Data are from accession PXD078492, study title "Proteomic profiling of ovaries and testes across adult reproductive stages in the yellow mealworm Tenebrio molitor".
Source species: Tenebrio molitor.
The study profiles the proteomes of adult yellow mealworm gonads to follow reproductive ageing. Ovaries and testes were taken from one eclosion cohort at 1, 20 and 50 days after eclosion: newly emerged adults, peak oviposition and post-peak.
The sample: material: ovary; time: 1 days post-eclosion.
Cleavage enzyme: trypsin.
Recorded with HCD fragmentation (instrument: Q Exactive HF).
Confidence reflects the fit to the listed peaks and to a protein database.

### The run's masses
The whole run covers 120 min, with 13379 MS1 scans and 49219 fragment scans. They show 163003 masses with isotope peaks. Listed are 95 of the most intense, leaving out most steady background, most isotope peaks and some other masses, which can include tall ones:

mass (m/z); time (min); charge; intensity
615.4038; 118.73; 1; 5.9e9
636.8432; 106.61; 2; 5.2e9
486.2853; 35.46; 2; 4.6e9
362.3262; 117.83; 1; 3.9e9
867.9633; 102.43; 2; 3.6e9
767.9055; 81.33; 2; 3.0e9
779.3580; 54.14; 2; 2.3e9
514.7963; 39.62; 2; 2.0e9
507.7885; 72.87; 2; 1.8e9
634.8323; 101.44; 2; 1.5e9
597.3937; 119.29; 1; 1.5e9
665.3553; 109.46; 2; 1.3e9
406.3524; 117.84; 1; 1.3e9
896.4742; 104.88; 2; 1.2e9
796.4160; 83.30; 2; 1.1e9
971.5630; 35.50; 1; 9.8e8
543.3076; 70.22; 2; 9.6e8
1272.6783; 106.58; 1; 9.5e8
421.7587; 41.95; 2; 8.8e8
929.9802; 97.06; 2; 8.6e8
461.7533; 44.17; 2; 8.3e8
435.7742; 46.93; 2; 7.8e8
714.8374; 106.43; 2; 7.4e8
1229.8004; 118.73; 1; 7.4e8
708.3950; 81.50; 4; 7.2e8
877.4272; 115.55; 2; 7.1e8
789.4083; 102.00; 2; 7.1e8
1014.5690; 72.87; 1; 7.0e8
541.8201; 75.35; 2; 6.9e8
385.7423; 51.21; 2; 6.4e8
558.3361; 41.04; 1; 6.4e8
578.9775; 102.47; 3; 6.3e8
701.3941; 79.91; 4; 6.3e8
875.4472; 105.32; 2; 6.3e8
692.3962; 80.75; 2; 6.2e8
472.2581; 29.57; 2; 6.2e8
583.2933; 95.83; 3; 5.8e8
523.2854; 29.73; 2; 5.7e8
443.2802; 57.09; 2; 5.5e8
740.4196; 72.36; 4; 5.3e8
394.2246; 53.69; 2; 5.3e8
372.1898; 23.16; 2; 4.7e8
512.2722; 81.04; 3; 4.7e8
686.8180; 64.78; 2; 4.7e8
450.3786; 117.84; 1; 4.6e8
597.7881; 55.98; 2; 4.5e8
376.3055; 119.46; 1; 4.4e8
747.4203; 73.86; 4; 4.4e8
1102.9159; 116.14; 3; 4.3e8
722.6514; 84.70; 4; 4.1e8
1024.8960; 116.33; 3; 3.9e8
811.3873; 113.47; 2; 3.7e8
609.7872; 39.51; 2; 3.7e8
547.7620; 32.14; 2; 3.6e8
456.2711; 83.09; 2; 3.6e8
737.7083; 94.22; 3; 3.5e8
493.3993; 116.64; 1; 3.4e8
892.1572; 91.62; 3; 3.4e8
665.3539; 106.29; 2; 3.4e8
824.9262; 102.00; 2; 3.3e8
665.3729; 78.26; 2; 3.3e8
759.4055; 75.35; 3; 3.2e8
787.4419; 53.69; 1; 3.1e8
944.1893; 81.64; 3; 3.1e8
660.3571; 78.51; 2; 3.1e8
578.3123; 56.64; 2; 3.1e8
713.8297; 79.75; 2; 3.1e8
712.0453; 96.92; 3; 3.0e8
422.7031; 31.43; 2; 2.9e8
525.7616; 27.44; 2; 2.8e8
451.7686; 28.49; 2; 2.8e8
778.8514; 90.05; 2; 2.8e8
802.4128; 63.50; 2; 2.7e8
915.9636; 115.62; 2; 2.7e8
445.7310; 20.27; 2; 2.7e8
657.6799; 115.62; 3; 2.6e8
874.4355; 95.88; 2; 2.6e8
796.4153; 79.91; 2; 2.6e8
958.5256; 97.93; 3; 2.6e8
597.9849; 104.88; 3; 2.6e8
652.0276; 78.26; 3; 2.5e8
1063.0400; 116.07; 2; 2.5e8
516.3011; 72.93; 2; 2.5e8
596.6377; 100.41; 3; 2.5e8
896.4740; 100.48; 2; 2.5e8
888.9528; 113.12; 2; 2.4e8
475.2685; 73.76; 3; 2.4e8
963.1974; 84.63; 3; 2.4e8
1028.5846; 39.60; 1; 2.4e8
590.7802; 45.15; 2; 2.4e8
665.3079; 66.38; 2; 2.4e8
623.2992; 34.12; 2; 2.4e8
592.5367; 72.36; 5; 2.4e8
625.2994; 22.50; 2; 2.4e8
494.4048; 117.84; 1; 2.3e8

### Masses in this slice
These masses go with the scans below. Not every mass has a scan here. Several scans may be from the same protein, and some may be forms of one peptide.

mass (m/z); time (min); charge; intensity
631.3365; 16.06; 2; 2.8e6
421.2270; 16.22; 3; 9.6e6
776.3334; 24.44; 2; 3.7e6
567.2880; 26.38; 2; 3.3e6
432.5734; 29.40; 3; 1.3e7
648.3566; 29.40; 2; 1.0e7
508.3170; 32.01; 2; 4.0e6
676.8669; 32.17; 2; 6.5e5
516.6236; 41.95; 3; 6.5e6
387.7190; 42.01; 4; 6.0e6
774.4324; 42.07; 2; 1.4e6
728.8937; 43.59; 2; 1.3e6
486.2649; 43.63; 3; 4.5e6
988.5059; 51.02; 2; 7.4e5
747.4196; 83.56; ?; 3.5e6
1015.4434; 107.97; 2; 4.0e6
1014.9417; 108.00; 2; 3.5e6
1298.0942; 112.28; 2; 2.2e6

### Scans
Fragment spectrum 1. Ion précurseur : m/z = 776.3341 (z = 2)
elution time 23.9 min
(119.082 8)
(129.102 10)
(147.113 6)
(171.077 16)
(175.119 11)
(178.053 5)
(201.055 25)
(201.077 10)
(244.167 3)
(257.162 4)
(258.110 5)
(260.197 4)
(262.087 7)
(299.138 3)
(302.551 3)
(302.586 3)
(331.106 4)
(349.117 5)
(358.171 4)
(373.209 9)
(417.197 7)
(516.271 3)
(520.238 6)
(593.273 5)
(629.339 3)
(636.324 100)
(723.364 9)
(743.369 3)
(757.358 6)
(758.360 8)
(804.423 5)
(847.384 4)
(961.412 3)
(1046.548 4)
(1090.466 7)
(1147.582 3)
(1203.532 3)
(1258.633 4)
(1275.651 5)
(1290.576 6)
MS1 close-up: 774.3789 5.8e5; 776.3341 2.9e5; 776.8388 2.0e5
Best hit: TC[Carbamidomethyl]SIENASGSGDPEK, 99%
From: Mothers against decapentaplegic homolog (GEV33_003281, A0A8J6HRH8)
Annotation:
(119.082 8) ?
(129.102 10) y(1)-18
(147.113 6) y(1)
(171.077 16) ?
(175.119 11) ?
(178.053 5) ?
(201.055 25) ?
(201.077 10) ?
(244.167 3) ?
(257.162 4) ?
(258.110 5) ?
(260.197 4) ?
(262.087 7) b(2)
(299.138 3) ?
(302.551 3) ?
(302.586 3) ?
(331.106 4) b(3)-18
(349.117 5) b(3)
(358.171 4) ?
(373.209 9) y(3)
(417.197 7) ?
(516.271 3) ?
(520.238 6) ?
(593.273 5) y(12)-18^2
(629.339 3) ?
(636.324 100) ?
(723.364 9) ?
(743.369 3) ?
(757.358 6) ?
(758.360 8) ?
(804.423 5) ?
(847.384 4) y(9)
(961.412 3) y(10)
(1046.548 4) ?
(1090.466 7) y(11)
(1147.582 3) ?
(1203.532 3) y(12)
(1258.633 4) ?
(1275.651 5) ?
(1290.576 6) y(13)

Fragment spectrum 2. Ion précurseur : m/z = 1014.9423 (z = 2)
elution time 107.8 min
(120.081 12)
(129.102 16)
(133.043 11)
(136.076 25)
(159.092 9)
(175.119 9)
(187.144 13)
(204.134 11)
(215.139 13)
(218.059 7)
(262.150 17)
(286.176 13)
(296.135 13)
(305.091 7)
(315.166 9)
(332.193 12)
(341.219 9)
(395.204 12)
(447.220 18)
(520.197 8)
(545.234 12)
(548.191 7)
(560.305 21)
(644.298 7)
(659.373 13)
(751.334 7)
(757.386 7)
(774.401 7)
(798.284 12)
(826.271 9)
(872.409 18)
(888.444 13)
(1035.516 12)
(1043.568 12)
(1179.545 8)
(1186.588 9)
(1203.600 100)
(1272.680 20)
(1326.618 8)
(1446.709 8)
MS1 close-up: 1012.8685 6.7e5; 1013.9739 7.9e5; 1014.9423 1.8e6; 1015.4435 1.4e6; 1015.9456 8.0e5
Best hit: YDSGC[Carbamidomethyl]GWPAFNDVLDQGK, 99%
From: peptide-methionine (R)-S-oxide reductase (GEV33_007424, A0A8J6HJR7)
Annotation:
(120.081 12) imm. F
(129.102 16) y(1)-18
(133.043 11) imm. C(cam)
(136.076 25) imm. Y
(159.092 9) imm. W
(175.119 9) ?
(187.144 13) ?
(204.134 11) y(2)
(215.139 13) ?
(218.059 7) int(GC[Carbamidomethyl])
(262.150 17) ?
(286.176 13) ?
(296.135 13) ?
(305.091 7) int(SGC[Carbamidomethyl])
(315.166 9) y(3)-17
(332.193 12) y(3)
(341.219 9) ?
(395.204 12) ?
(447.220 18) y(4)
(520.197 8) ?
(545.234 12) int(PAFND)
(548.191 7) ?
(560.305 21) y(5)
(644.298 7) ?
(659.373 13) y(6)
(751.334 7) ?
(757.386 7) ?
(774.401 7) y(7)
(798.284 12) ?
(826.271 9) ?
(872.409 18) ?
(888.444 13) y(8)
(1035.516 12) y(9)
(1043.568 12) ?
(1179.545 8) ?
(1186.588 9) ?
(1203.600 100) y(11)
(1272.680 20) ?
(1326.618 8) ?
(1446.709 8) y(13)

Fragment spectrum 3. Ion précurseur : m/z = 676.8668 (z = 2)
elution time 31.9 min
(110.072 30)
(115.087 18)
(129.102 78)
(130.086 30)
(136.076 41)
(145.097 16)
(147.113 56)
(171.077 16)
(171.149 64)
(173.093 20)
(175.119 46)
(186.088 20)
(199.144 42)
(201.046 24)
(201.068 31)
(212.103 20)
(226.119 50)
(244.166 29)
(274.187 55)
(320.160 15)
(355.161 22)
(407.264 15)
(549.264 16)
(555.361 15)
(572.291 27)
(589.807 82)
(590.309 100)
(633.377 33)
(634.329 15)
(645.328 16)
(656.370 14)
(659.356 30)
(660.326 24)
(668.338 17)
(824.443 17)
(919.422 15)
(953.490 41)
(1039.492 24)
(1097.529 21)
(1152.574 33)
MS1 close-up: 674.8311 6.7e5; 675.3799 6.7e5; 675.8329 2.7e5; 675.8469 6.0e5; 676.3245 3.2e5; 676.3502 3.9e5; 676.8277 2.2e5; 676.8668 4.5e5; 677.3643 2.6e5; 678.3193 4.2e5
Best hit: TNH[Carbamidomethyl]QGVLQSIAK, 20% / [Carbamidomethyl]-TNHQGVLQSIAK, 10%
From: ATP synthase subunit alpha (GEV33_002943, A0A8J6LEG5), if the peptide is right
Annotation (best match):
(110.072 30) imm. H
(115.087 18) ?
(129.102 78) y(1)-18
(130.086 30) y(1)-17
(136.076 41) ?
(145.097 16) ?
(147.113 56) y(1)
(171.077 16) ?
(171.149 64) ?
(173.093 20) ?
(175.119 46) ?
(186.088 20) ?
(199.144 42) ?
(201.046 24) ?
(201.068 31) ?
(212.103 20) ?
(226.119 50) ?
(244.166 29) ?
(274.187 55) ?
(320.160 15) ?
(355.161 22) ?
(407.264 15) ?
(549.264 16) ?
(555.361 15) ?
(572.291 27) ?
(589.807 82) ?
(590.309 100) ?
(633.377 33) ?
(634.329 15) ?
(645.328 16) ?
(656.370 14) ?
(659.356 30) ?
(660.326 24) ?
(668.338 17) ?
(824.443 17) ?
(919.422 15) ?
(953.490 41) ?
(1039.492 24) ?
(1097.529 21) ?
(1152.574 33) ?

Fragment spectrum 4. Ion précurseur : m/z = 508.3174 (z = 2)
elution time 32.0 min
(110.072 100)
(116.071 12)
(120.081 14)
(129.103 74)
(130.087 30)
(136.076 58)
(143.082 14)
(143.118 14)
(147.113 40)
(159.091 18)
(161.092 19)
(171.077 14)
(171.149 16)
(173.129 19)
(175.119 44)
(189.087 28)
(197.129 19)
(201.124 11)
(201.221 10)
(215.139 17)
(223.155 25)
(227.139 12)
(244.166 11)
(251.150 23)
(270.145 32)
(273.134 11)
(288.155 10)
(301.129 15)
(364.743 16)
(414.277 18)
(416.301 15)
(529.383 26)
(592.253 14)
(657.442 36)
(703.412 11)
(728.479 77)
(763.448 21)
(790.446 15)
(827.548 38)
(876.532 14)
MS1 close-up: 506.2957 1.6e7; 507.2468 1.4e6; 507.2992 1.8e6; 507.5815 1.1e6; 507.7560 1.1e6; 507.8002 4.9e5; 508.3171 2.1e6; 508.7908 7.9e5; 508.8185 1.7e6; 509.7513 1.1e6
Best hit: STVAQILKR, 99%
From: ATP synthase subunit alpha (GEV33_002943, A0A8J6LEG5)
Annotation:
(110.072 100) ?
(116.071 12) ?
(120.081 14) ?
(129.103 74) ?
(130.087 30) ?
(136.076 58) ?
(143.082 14) ?
(143.118 14) ?
(147.113 40) ?
(159.091 18) ?
(161.092 19) a(2)
(171.077 14) b(2)-18
(171.149 16) ?
(173.129 19) ?
(175.119 44) y(1)
(189.087 28) b(2)
(197.129 19) ?
(201.124 11) ?
(201.221 10) ?
(215.139 17) ?
(223.155 25) ?
(227.139 12) ?
(244.166 11) ?
(251.150 23) ?
(270.145 32) b(3)-18
(273.134 11) ?
(288.155 10) b(3)
(301.129 15) ?
(364.743 16) y(6)^2
(414.277 18) y(7)^2
(416.301 15) y(3)
(529.383 26) y(4)
(592.253 14) ?
(657.442 36) y(5)
(703.412 11) ?
(728.479 77) y(6)
(763.448 21) ?
(790.446 15) ?
(827.548 38) y(7)
(876.532 14) ?

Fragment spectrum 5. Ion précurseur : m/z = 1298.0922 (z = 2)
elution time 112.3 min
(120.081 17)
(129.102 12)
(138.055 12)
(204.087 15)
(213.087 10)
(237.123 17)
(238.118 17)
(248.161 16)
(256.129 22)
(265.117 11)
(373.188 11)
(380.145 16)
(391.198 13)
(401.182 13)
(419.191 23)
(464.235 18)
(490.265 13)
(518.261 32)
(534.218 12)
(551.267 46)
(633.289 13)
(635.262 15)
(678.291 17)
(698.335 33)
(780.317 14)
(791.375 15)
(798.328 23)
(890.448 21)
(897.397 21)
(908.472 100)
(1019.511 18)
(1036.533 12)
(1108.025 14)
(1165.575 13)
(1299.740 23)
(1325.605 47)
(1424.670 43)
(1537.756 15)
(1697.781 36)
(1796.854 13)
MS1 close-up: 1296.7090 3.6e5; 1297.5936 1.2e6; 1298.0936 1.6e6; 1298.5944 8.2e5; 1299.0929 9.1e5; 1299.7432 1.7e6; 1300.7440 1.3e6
Best hit: TYDPGTYVC[Carbamidomethyl]IVC[Carbamidomethyl]EQPLFSSETK at M+1, 99%
From: peptide-methionine (R)-S-oxide reductase (GEV33_007424, A0A8J6HJR7)
Annotation:
(120.081 17) imm. F
(129.102 12) y(1)-18
(138.055 12) ?
(204.087 15) ?
(213.087 10) int(DP)
(237.123 17) a(2)
(238.118 17) int(PGT-18)
(248.161 16) y(2)
(256.129 22) int(PGT)
(265.117 11) b(2)
(373.188 11) int(VC[Carbamidomethyl]I)
(380.145 16) b(3)
(391.198 13) ?
(401.182 13) ?
(419.191 23) int(PGTY)
(464.235 18) y(4)
(490.265 13) ?
(518.261 32) int(PGTYV)
(534.218 12) b(5)
(551.267 46) y(5)
(633.289 13) ?
(635.262 15) b(6)
(678.291 17) int(PGTYVC[Carbamidomethyl])
(698.335 33) y(6)
(780.317 14) b(7)-18
(791.375 15) ?
(798.328 23) b(7)
(890.448 21) ?
(897.397 21) b(8)
(908.472 100) y(8)
(1019.511 18) y(9)-17
(1036.533 12) y(9)
(1108.025 14) y(19)^2
(1165.575 13) y(10)
(1299.740 23) ?
(1325.605 47) y(11)
(1424.670 43) y(12)
(1537.756 15) y(13)
(1697.781 36) y(14)
(1796.854 13) y(15)

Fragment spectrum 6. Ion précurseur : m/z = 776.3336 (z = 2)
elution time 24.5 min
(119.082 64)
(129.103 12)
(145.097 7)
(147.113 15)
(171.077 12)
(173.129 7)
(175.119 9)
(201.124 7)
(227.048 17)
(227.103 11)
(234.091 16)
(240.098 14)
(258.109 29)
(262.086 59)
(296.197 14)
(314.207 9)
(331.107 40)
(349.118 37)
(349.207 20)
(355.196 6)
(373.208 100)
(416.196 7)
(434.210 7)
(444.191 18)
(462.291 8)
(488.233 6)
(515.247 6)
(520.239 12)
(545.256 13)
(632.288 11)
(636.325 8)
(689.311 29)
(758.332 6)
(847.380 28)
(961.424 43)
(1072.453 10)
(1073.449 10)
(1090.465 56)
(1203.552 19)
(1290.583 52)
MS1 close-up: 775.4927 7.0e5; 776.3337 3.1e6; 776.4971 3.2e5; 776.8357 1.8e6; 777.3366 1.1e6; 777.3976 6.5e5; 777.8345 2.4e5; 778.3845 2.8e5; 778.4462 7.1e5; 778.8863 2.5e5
Same precursor as scan 1. Recurring here: that scan's b(3), y(1), y(3), y(9), y(10), y(11), y(12) and y(13).
Best hit: TC[Carbamidomethyl]SIENASGSGDPEK, 99%
From: Mothers against decapentaplegic homolog (GEV33_003281, A0A8J6HRH8)
Annotation:
(119.082 64) ?
(129.103 12) y(1)-18
(145.097 7) ?
(147.113 15) y(1)
(171.077 12) ?
(173.129 7) int(SI-28)
(175.119 9) ?
(201.124 7) int(SI)
(227.048 17) ?
(227.103 11) int(PE)
(234.091 16) a(2)
(240.098 14) ?
(258.109 29) ?
(262.086 59) b(2)
(296.197 14) ?
(314.207 9) ?
(331.107 40) b(3)-18
(349.118 37) b(3)
(349.207 20) ?
(355.196 6) y(3)-18
(373.208 100) y(3)
(416.196 7) ?
(434.210 7) ?
(444.191 18) b(4)-18
(462.291 8) ?
(488.233 6) y(4)
(515.247 6) ?
(520.239 12) ?
(545.256 13) y(5)
(632.288 11) y(6)
(636.325 8) ?
(689.311 29) y(7)
(758.332 6) y(8)-18
(847.380 28) y(9)
(961.424 43) y(10)
(1072.453 10) y(11)-18
(1073.449 10) y(11)-18 13C
(1090.465 56) y(11)
(1203.552 19) y(12)
(1290.583 52) y(13)

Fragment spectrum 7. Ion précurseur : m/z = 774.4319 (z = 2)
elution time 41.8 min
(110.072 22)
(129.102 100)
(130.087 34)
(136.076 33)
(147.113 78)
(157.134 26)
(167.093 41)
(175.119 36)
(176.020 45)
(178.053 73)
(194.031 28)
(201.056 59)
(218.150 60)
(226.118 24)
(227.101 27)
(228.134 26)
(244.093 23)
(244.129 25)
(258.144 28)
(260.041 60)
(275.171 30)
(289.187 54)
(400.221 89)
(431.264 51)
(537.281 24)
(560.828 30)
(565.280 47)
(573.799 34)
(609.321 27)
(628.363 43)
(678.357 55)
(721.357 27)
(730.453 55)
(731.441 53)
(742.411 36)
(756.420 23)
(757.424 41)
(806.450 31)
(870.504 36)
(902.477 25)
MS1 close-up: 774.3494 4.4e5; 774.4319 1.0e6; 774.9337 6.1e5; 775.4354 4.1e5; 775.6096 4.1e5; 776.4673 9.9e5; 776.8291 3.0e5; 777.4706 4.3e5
Best hit: ALQDHLKNPEIAAK, 99%
From: Mothers against decapentaplegic homolog (GEV33_003281, A0A8J6HRH8)
Annotation:
(110.072 22) imm. H
(129.102 100) y(1)-18
(130.087 34) y(1)-17
(136.076 33) ?
(147.113 78) y(1)
(157.134 26) a(2)
(167.093 41) ?
(175.119 36) ?
(176.020 45) ?
(178.053 73) ?
(194.031 28) ?
(201.056 59) ?
(218.150 60) y(2)
(226.118 24) ?
(227.101 27) ?
(228.134 26) ?
(244.093 23) ?
(244.129 25) ?
(258.144 28) ?
(260.041 60) ?
(275.171 30) ?
(289.187 54) y(3)
(400.221 89) ?
(431.264 51) ?
(537.281 24) ?
(560.828 30) y(10)^2
(565.280 47) ?
(573.799 34) b(10)^2
(609.321 27) ?
(628.363 43) y(6)
(678.357 55) b(6)
(721.357 27) ?
(730.453 55) ?
(731.441 53) ?
(742.411 36) y(7)
(756.420 23) ?
(757.424 41) ?
(806.450 31) b(7)
(870.504 36) y(8)
(902.477 25) b(8)-18

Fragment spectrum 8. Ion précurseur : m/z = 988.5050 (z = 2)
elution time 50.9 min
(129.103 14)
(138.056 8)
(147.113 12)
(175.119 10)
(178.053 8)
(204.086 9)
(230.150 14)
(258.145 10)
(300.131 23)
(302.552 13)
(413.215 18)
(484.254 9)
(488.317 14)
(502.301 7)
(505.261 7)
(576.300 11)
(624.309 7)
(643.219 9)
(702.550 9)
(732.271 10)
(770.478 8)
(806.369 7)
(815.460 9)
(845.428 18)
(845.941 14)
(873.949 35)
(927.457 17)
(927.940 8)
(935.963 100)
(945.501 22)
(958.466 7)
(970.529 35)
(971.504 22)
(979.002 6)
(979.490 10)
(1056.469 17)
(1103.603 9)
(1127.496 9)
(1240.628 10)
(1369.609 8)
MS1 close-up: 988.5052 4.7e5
Best hit: unknown

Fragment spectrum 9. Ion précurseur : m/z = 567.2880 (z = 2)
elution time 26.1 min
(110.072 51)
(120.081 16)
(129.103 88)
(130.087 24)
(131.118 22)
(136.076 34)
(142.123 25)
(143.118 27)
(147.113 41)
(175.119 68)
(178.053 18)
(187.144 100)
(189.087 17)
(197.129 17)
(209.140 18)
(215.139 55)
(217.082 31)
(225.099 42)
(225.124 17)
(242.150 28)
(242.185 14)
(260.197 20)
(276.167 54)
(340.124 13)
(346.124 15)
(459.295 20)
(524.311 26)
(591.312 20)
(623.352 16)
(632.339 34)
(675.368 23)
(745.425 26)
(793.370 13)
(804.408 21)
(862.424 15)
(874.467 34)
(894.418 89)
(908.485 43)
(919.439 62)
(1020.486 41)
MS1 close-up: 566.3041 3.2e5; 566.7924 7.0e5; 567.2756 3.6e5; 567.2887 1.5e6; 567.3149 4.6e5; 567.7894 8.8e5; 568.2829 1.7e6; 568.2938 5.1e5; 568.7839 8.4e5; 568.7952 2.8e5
Best hit: ITDETDAQLK, 99%
From: ATP synthase subunit alpha (GEV33_002943, A0A8J6LEG5)
Annotation:
(110.072 51) ?
(120.081 16) ?
(129.103 88) y(1)-18
(130.087 24) y(1)-17
(131.118 22) ?
(136.076 34) ?
(142.123 25) ?
(143.118 27) ?
(147.113 41) y(1)
(175.119 68) ?
(178.053 18) ?
(187.144 100) a(2)
(189.087 17) ?
(197.129 17) b(2)-18
(209.140 18) ?
(215.139 55) b(2)
(217.082 31) ?
(225.099 42) ?
(225.124 17) ?
(242.150 28) ?
(242.185 14) y(2)-18
(260.197 20) y(2)
(276.167 54) ?
(340.124 13) ?
(346.124 15) int(TDE)
(459.295 20) y(4)
(524.311 26) ?
(591.312 20) ?
(623.352 16) ?
(632.339 34) ?
(675.368 23) y(6)
(745.425 26) ?
(793.370 13) ?
(804.408 21) y(7)
(862.424 15) ?
(874.467 34) ?
(894.418 89) ?
(908.485 43) ?
(919.439 62) y(8)
(1020.486 41) y(9)

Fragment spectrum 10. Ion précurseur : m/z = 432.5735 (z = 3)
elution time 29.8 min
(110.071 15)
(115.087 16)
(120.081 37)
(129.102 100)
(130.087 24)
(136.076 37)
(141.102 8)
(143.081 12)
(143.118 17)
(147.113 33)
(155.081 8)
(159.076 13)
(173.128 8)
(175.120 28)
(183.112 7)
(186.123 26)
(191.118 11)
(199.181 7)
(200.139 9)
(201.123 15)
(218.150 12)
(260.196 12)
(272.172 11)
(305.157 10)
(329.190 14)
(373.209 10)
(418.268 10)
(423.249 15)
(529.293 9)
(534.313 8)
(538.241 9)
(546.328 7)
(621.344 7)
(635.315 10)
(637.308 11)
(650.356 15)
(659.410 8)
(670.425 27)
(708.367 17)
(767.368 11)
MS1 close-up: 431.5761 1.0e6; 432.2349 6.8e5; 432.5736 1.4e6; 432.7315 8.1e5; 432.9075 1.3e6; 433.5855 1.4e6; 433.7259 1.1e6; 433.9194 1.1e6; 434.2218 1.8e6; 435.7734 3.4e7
Best hit: TNHQGVLQSIAK, 99%
From: ATP synthase subunit alpha (GEV33_002943, A0A8J6LEG5)
Annotation:
(110.071 15) imm. H
(115.087 16) ?
(120.081 37) ?
(129.102 100) y(1)-18
(130.087 24) y(1)-17
(136.076 37) ?
(141.102 8) ?
(143.081 12) ?
(143.118 17) ?
(147.113 33) y(1)
(155.081 8) ?
(159.076 13) ?
(173.128 8) ?
(175.120 28) ?
(183.112 7) ?
(186.123 26) ?
(191.118 11) ?
(199.181 7) ?
(200.139 9) y(2)-18
(201.123 15) y(2)-17
(218.150 12) y(2)
(260.196 12) ?
(272.172 11) ?
(305.157 10) ?
(329.190 14) ?
(373.209 10) ?
(418.268 10) y(4)
(423.249 15) ?
(529.293 9) y(5)-17
(534.313 8) ?
(538.241 9) b(5)
(546.328 7) y(5)
(621.344 7) ?
(635.315 10) ?
(637.308 11) b(6)
(650.356 15) ?
(659.410 8) y(6)
(670.425 27) ?
(708.367 17) ?
(767.368 11) ?

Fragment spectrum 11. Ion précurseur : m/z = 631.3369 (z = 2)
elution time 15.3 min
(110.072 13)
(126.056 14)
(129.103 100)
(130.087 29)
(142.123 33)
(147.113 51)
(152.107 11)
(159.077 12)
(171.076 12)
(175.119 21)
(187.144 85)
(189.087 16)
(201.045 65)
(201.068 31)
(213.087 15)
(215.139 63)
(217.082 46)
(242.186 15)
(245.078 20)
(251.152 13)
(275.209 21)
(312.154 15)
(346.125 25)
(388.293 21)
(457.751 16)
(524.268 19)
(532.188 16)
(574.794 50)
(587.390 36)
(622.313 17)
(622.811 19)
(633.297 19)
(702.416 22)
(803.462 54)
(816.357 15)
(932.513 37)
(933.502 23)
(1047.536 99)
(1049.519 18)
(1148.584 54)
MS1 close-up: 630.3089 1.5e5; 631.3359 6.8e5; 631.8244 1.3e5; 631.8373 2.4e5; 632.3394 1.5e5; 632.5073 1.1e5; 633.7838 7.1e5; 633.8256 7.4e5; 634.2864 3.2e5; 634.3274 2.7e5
Compared with scan 9, this peptide measures about 128.10 Da heavier. The peaks in common include that scan's b(2) and y(1). Shifted by that mass: scan 9's y(2) to 388.293 (y(3) here), y(4) to 587.390 (y(5) here), y(6) to 803.462 (y(7) here), y(7) to 932.513 (y(8) here), y(8) to 1047.536 (y(9) here).
Best hit: ITDETDAQLKK, 99%
From: ATP synthase subunit alpha (GEV33_002943, A0A8J6LEG5)
Annotation:
(110.072 13) ?
(126.056 14) ?
(129.103 100) y(1)-18
(130.087 29) y(1)-17
(142.123 33) ?
(147.113 51) y(1)
(152.107 11) ?
(159.077 12) ?
(171.076 12) ?
(175.119 21) ?
(187.144 85) a(2)
(189.087 16) int(TD-28)
(201.045 65) ?
(201.068 31) ?
(213.087 15) ?
(215.139 63) b(2)
(217.082 46) int(TD)
(242.186 15) int(LK)
(245.078 20) int(DE)
(251.152 13) ?
(275.209 21) y(2)
(312.154 15) b(3)-18
(346.125 25) int(TDE)
(388.293 21) y(3)
(457.751 16) y(8)-18^2
(524.268 19) y(9)^2
(532.188 16) ?
(574.794 50) y(10)^2
(587.390 36) y(5)
(622.313 17) ?
(622.811 19) ?
(633.297 19) ?
(702.416 22) y(6)
(803.462 54) y(7)
(816.357 15) ?
(932.513 37) y(8)
(933.502 23) ?
(1047.536 99) y(9)
(1049.519 18) ?
(1148.584 54) y(10)

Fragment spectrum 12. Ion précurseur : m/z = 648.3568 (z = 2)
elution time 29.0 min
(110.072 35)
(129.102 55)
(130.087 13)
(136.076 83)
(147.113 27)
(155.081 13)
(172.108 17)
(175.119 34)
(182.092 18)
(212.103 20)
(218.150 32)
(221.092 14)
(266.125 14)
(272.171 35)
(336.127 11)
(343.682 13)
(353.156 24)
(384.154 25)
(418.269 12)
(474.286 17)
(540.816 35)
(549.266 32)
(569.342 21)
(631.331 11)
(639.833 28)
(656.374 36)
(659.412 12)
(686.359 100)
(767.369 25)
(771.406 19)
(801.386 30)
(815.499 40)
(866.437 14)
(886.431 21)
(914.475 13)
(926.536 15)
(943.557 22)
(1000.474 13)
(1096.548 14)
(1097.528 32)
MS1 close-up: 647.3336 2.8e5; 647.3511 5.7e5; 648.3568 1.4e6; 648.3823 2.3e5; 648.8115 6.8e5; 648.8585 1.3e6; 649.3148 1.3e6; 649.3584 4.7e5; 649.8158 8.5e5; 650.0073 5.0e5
The same neutral mass as scan 10, at another charge. Recurring here: scan 10's y(1), y(2), y(4) and y(6).
Best hit: TNHQGVLQSIAK, 99%
From: ATP synthase subunit alpha (GEV33_002943, A0A8J6LEG5)
Annotation:
(110.072 35) imm. H
(129.102 55) y(1)-18
(130.087 13) y(1)-17
(136.076 83) ?
(147.113 27) y(1)
(155.081 13) ?
(172.108 17) ?
(175.119 34) ?
(182.092 18) ?
(212.103 20) ?
(218.150 32) y(2)
(221.092 14) ?
(266.125 14) ?
(272.171 35) ?
(336.127 11) b(3)-17
(343.682 13) ?
(353.156 24) b(3)
(384.154 25) ?
(418.269 12) y(4)
(474.286 17) ?
(540.816 35) y(10)^2
(549.266 32) ?
(569.342 21) ?
(631.331 11) ?
(639.833 28) ?
(656.374 36) ?
(659.412 12) y(6)
(686.359 100) ?
(767.369 25) ?
(771.406 19) ?
(801.386 30) ?
(815.499 40) y(8)
(866.437 14) ?
(886.431 21) ?
(914.475 13) ?
(926.536 15) y(9)-17
(943.557 22) y(9)
(1000.474 13) ?
(1096.548 14) ?
(1097.528 32) ?

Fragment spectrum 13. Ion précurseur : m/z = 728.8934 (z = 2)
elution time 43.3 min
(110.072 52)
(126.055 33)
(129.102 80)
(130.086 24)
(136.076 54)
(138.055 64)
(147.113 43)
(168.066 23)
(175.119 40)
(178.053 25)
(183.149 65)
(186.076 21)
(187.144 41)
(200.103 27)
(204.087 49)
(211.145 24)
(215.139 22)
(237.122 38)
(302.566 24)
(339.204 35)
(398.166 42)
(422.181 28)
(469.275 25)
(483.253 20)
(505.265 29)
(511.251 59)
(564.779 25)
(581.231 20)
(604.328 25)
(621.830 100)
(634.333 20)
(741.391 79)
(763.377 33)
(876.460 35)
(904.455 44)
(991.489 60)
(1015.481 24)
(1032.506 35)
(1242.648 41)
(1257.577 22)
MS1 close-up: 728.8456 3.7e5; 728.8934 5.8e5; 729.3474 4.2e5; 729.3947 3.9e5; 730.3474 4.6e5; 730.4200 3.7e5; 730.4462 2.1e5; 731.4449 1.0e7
Best hit: LTPIQYHVTQEK, 99%
From: peptide-methionine (R)-S-oxide reductase (GEV33_007424, A0A8J6HJR7)
Annotation:
(110.072 52) imm. H
(126.055 33) ?
(129.102 80) y(1)-18
(130.086 24) y(1)-17
(136.076 54) imm. Y
(138.055 64) ?
(147.113 43) y(1)
(168.066 23) ?
(175.119 40) ?
(178.053 25) ?
(183.149 65) int(PI-28)
(186.076 21) ?
(187.144 41) a(2)
(200.103 27) ?
(204.087 49) ?
(211.145 24) int(PI)
(215.139 22) b(2)
(237.122 38) ?
(302.566 24) ?
(339.204 35) int(PIQ)
(398.166 42) ?
(422.181 28) ?
(469.275 25) ?
(483.253 20) ?
(505.265 29) y(4)
(511.251 59) ?
(564.779 25) y(9)-17^2
(581.231 20) ?
(604.328 25) y(5)
(621.830 100) y(10)^2
(634.333 20) ?
(741.391 79) y(6)
(763.377 33) ?
(876.460 35) ?
(904.455 44) y(7)
(991.489 60) ?
(1015.481 24) y(8)-17
(1032.506 35) y(8)
(1242.648 41) y(10)
(1257.577 22) ?

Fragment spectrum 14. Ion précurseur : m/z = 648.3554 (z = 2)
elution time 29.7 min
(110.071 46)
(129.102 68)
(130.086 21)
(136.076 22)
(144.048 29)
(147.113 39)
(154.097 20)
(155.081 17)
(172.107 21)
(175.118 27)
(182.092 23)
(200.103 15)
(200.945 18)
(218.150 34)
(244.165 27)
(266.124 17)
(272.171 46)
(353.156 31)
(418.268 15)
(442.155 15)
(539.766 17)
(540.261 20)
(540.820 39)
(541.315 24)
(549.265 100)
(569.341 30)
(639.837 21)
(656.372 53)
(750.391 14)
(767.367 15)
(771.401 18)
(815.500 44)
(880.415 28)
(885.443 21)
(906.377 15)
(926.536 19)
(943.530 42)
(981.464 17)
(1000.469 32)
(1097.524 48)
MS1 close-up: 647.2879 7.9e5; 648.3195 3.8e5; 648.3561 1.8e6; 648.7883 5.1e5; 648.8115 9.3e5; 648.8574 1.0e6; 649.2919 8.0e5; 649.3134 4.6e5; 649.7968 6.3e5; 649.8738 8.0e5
The same neutral mass as scan 10, in a different charge state and at about the same time. Shared peaks include that scan's y(1), y(2) and y(4).
Best hit: TNHQGVLQSIAK, 99%
From: ATP synthase subunit alpha (GEV33_002943, A0A8J6LEG5)
Annotation:
(110.071 46) imm. H
(129.102 68) y(1)-18
(130.086 21) y(1)-17
(136.076 22) ?
(144.048 29) ?
(147.113 39) y(1)
(154.097 20) ?
(155.081 17) ?
(172.107 21) ?
(175.118 27) ?
(182.092 23) ?
(200.103 15) ?
(200.945 18) ?
(218.150 34) y(2)
(244.165 27) ?
(266.124 17) ?
(272.171 46) ?
(353.156 31) b(3)
(418.268 15) y(4)
(442.155 15) ?
(539.766 17) ?
(540.261 20) ?
(540.820 39) y(10)^2
(541.315 24) ?
(549.265 100) ?
(569.341 30) ?
(639.837 21) precursor-17^2
(656.372 53) ?
(750.391 14) b(7)
(767.367 15) ?
(771.401 18) ?
(815.500 44) y(8)
(880.415 28) ?
(885.443 21) ?
(906.377 15) ?
(926.536 19) y(9)-17
(943.530 42) ?
(981.464 17) ?
(1000.469 32) ?
(1097.524 48) ?

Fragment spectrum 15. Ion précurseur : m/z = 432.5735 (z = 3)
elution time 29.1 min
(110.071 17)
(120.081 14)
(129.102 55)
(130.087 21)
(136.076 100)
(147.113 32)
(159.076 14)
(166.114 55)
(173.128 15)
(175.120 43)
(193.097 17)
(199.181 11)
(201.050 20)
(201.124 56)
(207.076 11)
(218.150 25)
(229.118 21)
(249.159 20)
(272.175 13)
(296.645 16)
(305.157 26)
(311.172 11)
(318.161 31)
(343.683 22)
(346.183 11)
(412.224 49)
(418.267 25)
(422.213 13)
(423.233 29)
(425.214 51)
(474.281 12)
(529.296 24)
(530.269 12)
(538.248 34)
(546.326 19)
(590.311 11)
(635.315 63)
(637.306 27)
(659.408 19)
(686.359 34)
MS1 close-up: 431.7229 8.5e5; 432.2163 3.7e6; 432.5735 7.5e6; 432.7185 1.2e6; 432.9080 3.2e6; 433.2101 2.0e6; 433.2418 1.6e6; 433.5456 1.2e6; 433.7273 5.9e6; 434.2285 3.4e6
The same precursor as scan 10. The peaks in common include that scan's b(6), y(1), y(2), y(4), y(5) and y(6).
Best hit: TNHQGVLQSIAK, 90%
From: ATP synthase subunit alpha (GEV33_002943, A0A8J6LEG5)
Annotation:
(110.071 17) imm. H
(120.081 14) ?
(129.102 55) y(1)-18
(130.087 21) y(1)-17
(136.076 100) ?
(147.113 32) y(1)
(159.076 14) ?
(166.114 55) ?
(173.128 15) ?
(175.120 43) ?
(193.097 17) ?
(199.181 11) ?
(201.050 20) ?
(201.124 56) y(2)-17
(207.076 11) ?
(218.150 25) y(2)
(229.118 21) ?
(249.159 20) ?
(272.175 13) ?
(296.645 16) ?
(305.157 26) ?
(311.172 11) ?
(318.161 31) ?
(343.683 22) ?
(346.183 11) ?
(412.224 49) ?
(418.267 25) y(4)
(422.213 13) int(HQGV)
(423.233 29) ?
(425.214 51) ?
(474.281 12) ?
(529.296 24) y(5)-17
(530.269 12) ?
(538.248 34) ?
(546.326 19) y(5)
(590.311 11) ?
(635.315 63) ?
(637.306 27) b(6)
(659.408 19) y(6)
(686.359 34) ?

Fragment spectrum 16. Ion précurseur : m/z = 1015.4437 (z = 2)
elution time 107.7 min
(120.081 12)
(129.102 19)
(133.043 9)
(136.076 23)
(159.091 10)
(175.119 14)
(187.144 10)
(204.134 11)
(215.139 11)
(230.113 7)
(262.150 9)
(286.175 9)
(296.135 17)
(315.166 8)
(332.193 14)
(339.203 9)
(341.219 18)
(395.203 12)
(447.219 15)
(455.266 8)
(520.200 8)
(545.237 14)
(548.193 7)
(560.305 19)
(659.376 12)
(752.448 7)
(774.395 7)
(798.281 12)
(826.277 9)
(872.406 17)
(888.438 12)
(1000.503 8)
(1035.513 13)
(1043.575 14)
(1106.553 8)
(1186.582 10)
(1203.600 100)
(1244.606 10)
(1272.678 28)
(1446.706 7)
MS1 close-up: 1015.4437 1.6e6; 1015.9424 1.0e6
Best hit: YDSGC[Carbamidomethyl]GWPAFNDVLDQGK at M+1, 99%
From: peptide-methionine (R)-S-oxide reductase (GEV33_007424, A0A8J6HJR7)
Annotation:
(120.081 12) imm. F
(129.102 19) y(1)-18
(133.043 9) imm. C(cam)
(136.076 23) imm. Y
(159.091 10) imm. W
(175.119 14) ?
(187.144 10) ?
(204.134 11) y(2)
(215.139 11) ?
(230.113 7) ?
(262.150 9) ?
(286.175 9) ?
(296.135 17) ?
(315.166 8) y(3)-17
(332.193 14) y(3)
(339.203 9) ?
(341.219 18) ?
(395.203 12) ?
(447.219 15) y(4)
(455.266 8) ?
(520.200 8) ?
(545.237 14) int(PAFND)
(548.193 7) ?
(560.305 19) y(5)
(659.376 12) y(6)
(752.448 7) ?
(774.395 7) y(7)
(798.281 12) ?
(826.277 9) b(7)
(872.406 17) ?
(888.438 12) y(8)
(1000.503 8) ?
(1035.513 13) y(9)
(1043.575 14) ?
(1106.553 8) y(10)
(1186.582 10) y(11)-17
(1203.600 100) y(11)
(1244.606 10) ?
(1272.678 28) ?
(1446.706 7) y(13)

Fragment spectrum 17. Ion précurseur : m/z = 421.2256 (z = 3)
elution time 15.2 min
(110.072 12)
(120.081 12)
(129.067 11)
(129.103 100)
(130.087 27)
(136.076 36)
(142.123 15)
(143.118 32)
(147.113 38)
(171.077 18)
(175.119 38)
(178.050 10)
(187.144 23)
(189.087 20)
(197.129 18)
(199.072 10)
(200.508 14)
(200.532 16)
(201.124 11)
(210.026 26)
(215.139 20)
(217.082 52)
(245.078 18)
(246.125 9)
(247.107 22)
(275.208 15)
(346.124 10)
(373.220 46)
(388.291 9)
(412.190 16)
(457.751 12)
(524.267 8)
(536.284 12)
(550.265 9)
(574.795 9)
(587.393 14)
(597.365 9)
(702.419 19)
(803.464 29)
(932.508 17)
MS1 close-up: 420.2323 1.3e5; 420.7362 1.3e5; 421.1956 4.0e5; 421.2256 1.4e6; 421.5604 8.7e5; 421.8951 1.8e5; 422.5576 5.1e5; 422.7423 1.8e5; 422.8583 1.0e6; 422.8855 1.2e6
Same neutral mass as scan 11, in a different charge state and at about the same time. Shared peaks include scan 11's y(2), y(3), y(5), y(6), y(7), y(8), y(9)^2 and y(10)^2.
Best hit: ITDETDAQLKK, 99%
From: ATP synthase subunit alpha (GEV33_002943, A0A8J6LEG5)
Annotation:
(110.072 12) ?
(120.081 12) ?
(129.067 11) ?
(129.103 100) y(1)-18
(130.087 27) y(1)-17
(136.076 36) ?
(142.123 15) ?
(143.118 32) ?
(147.113 38) y(1)
(171.077 18) ?
(175.119 38) ?
(178.050 10) ?
(187.144 23) a(2)
(189.087 20) ?
(197.129 18) b(2)-18
(199.072 10) ?
(200.508 14) ?
(200.532 16) ?
(201.124 11) ?
(210.026 26) ?
(215.139 20) b(2)
(217.082 52) ?
(245.078 18) ?
(246.125 9) ?
(247.107 22) ?
(275.208 15) y(2)
(346.124 10) int(TDE)
(373.220 46) ?
(388.291 9) y(3)
(412.190 16) ?
(457.751 12) y(8)-18^2
(524.267 8) y(9)^2
(536.284 12) ?
(550.265 9) ?
(574.795 9) y(10)^2
(587.393 14) y(5)
(597.365 9) ?
(702.419 19) y(6)
(803.464 29) y(7)
(932.508 17) y(8)

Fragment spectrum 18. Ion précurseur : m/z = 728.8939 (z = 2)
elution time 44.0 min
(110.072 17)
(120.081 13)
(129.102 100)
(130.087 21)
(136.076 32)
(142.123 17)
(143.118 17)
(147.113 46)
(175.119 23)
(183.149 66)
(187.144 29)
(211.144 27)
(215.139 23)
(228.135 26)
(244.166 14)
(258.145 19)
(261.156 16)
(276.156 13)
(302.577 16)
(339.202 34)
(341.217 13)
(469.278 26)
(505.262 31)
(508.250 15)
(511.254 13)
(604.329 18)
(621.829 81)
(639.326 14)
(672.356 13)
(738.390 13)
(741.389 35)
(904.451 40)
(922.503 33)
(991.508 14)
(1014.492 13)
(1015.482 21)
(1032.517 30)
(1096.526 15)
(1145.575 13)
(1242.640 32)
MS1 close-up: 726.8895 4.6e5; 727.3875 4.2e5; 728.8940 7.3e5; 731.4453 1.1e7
The same precursor as scan 13. The peaks in common include scan 13's y(1), y(4), y(5), y(6), y(7), y(8), y(10) and y(10)^2.
Best hit: LTPIQYHVTQEK, 99%
From: peptide-methionine (R)-S-oxide reductase (GEV33_007424, A0A8J6HJR7)
Annotation:
(110.072 17) imm. H
(120.081 13) ?
(129.102 100) y(1)-18
(130.087 21) y(1)-17
(136.076 32) imm. Y
(142.123 17) ?
(143.118 17) ?
(147.113 46) y(1)
(175.119 23) ?
(183.149 66) int(PI-28)
(187.144 29) a(2)
(211.144 27) int(PI)
(215.139 23) b(2)
(228.135 26) ?
(244.166 14) ?
(258.145 19) y(2)-18
(261.156 16) ?
(276.156 13) y(2)
(302.577 16) ?
(339.202 34) int(PIQ)
(341.217 13) ?
(469.278 26) ?
(505.262 31) y(4)
(508.250 15) y(8)-17^2
(511.254 13) ?
(604.329 18) y(5)
(621.829 81) y(10)^2
(639.326 14) int(PIQYH)
(672.356 13) y(11)^2
(738.390 13) int(PIQYHV)
(741.389 35) y(6)
(904.451 40) y(7)
(922.503 33) ?
(991.508 14) ?
(1014.492 13) y(8)-18
(1015.482 21) y(8)-17
(1032.517 30) y(8)
(1096.526 15) ?
(1145.575 13) ?
(1242.640 32) y(10)

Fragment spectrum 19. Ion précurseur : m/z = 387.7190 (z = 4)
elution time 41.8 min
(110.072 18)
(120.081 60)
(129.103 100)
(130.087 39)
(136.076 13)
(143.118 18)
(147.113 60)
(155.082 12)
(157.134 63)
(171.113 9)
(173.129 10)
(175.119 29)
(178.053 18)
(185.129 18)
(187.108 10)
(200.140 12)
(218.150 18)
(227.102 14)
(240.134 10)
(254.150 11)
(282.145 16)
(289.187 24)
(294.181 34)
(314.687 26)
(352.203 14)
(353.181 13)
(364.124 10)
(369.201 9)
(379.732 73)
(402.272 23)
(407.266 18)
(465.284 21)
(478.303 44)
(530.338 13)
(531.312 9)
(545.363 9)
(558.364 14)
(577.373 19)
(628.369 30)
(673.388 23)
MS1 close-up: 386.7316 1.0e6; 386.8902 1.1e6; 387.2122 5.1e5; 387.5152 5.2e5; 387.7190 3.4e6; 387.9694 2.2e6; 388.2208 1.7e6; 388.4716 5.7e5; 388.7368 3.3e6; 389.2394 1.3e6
Same neutral mass as scan 7, in a different charge state and at about the same time. Recurring here: that scan's y(1), y(2), y(3) and y(6).
Best hit: ALQDHLKNPEIAAK, 99%
From: Mothers against decapentaplegic homolog (GEV33_003281, A0A8J6HRH8)
Annotation:
(110.072 18) imm. H
(120.081 60) ?
(129.103 100) y(1)-18
(130.087 39) y(1)-17
(136.076 13) ?
(143.118 18) ?
(147.113 60) y(1)
(155.082 12) ?
(157.134 63) a(2)
(171.113 9) ?
(173.129 10) ?
(175.119 29) ?
(178.053 18) ?
(185.129 18) b(2)
(187.108 10) ?
(200.140 12) y(2)-18
(218.150 18) y(2)
(227.102 14) ?
(240.134 10) ?
(254.150 11) ?
(282.145 16) ?
(289.187 24) y(3)
(294.181 34) ?
(314.687 26) y(6)^2
(352.203 14) ?
(353.181 13) ?
(364.124 10) ?
(369.201 9) ?
(379.732 73) ?
(402.272 23) y(4)
(407.266 18) ?
(465.284 21) ?
(478.303 44) ?
(530.338 13) ?
(531.312 9) y(5)
(545.363 9) ?
(558.364 14) ?
(577.373 19) ?
(628.369 30) y(6)
(673.388 23) ?

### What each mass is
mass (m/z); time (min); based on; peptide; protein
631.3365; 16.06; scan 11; ITDETDAQLKK; ATP synthase subunit alpha (A0A8J6LEG5)
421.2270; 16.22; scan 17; ITDETDAQLKK; ATP synthase subunit alpha (A0A8J6LEG5)
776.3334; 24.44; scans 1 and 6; TC[Carbamidomethyl]SIENASGSGDPEK; Mothers against decapentaplegic homolog (A0A8J6HRH8)
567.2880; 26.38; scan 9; ITDETDAQLK; ATP synthase subunit alpha (A0A8J6LEG5)
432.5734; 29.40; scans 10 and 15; TNHQGVLQSIAK; ATP synthase subunit alpha (A0A8J6LEG5)
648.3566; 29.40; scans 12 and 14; TNHQGVLQSIAK; ATP synthase subunit alpha (A0A8J6LEG5)
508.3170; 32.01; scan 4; STVAQILKR; ATP synthase subunit alpha (A0A8J6LEG5)
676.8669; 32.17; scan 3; TNH[Carbamidomethyl]QGVLQSIAK (only a guess); ATP synthase subunit alpha (A0A8J6LEG5), if the peptide is right
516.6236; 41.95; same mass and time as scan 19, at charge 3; ALQDHLKNPEIAAK; Mothers against decapentaplegic homolog (A0A8J6HRH8)
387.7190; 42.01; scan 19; ALQDHLKNPEIAAK; Mothers against decapentaplegic homolog (A0A8J6HRH8)
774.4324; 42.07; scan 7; ALQDHLKNPEIAAK; Mothers against decapentaplegic homolog (A0A8J6HRH8)
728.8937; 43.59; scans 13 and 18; LTPIQYHVTQEK; peptide-methionine (R)-S-oxide reductase (A0A8J6HJR7)
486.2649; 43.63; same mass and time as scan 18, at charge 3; LTPIQYHVTQEK; peptide-methionine (R)-S-oxide reductase (A0A8J6HJR7)
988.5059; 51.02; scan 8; no label; -
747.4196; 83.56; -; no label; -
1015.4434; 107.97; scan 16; YDSGC[Carbamidomethyl]GWPAFNDVLDQGK at M+1; peptide-methionine (R)-S-oxide reductase (A0A8J6HJR7)
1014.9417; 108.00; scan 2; YDSGC[Carbamidomethyl]GWPAFNDVLDQGK; peptide-methionine (R)-S-oxide reductase (A0A8J6HJR7)
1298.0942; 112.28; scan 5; TYDPGTYVC[Carbamidomethyl]IVC[Carbamidomethyl]EQPLFSSETK at M+1; peptide-methionine (R)-S-oxide reductase (A0A8J6HJR7)

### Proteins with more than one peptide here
- Scans 1, 6, 7 and 19: 2 peptides of Mothers against decapentaplegic homolog (GEV33_003281, A0A8J6HRH8). These scans cover residues 472-486 and 519-532 of its 983 residues.
- Scans 2, 5, 13, 16 and 18: 3 peptides of peptide-methionine (R)-S-oxide reductase (GEV33_007424, A0A8J6HJR7). These scans cover residues 14-25 and 54-93 of its 104 residues.
- Scans 4, 9, 10, 11, 12, 14, 15 and 17: 4 peptides of ATP synthase subunit alpha (GEV33_002943, A0A8J6LEG5). These scans cover residues 86-94, 349-360 and 364-374 of its 571 residues. Scan 3 may belong here too.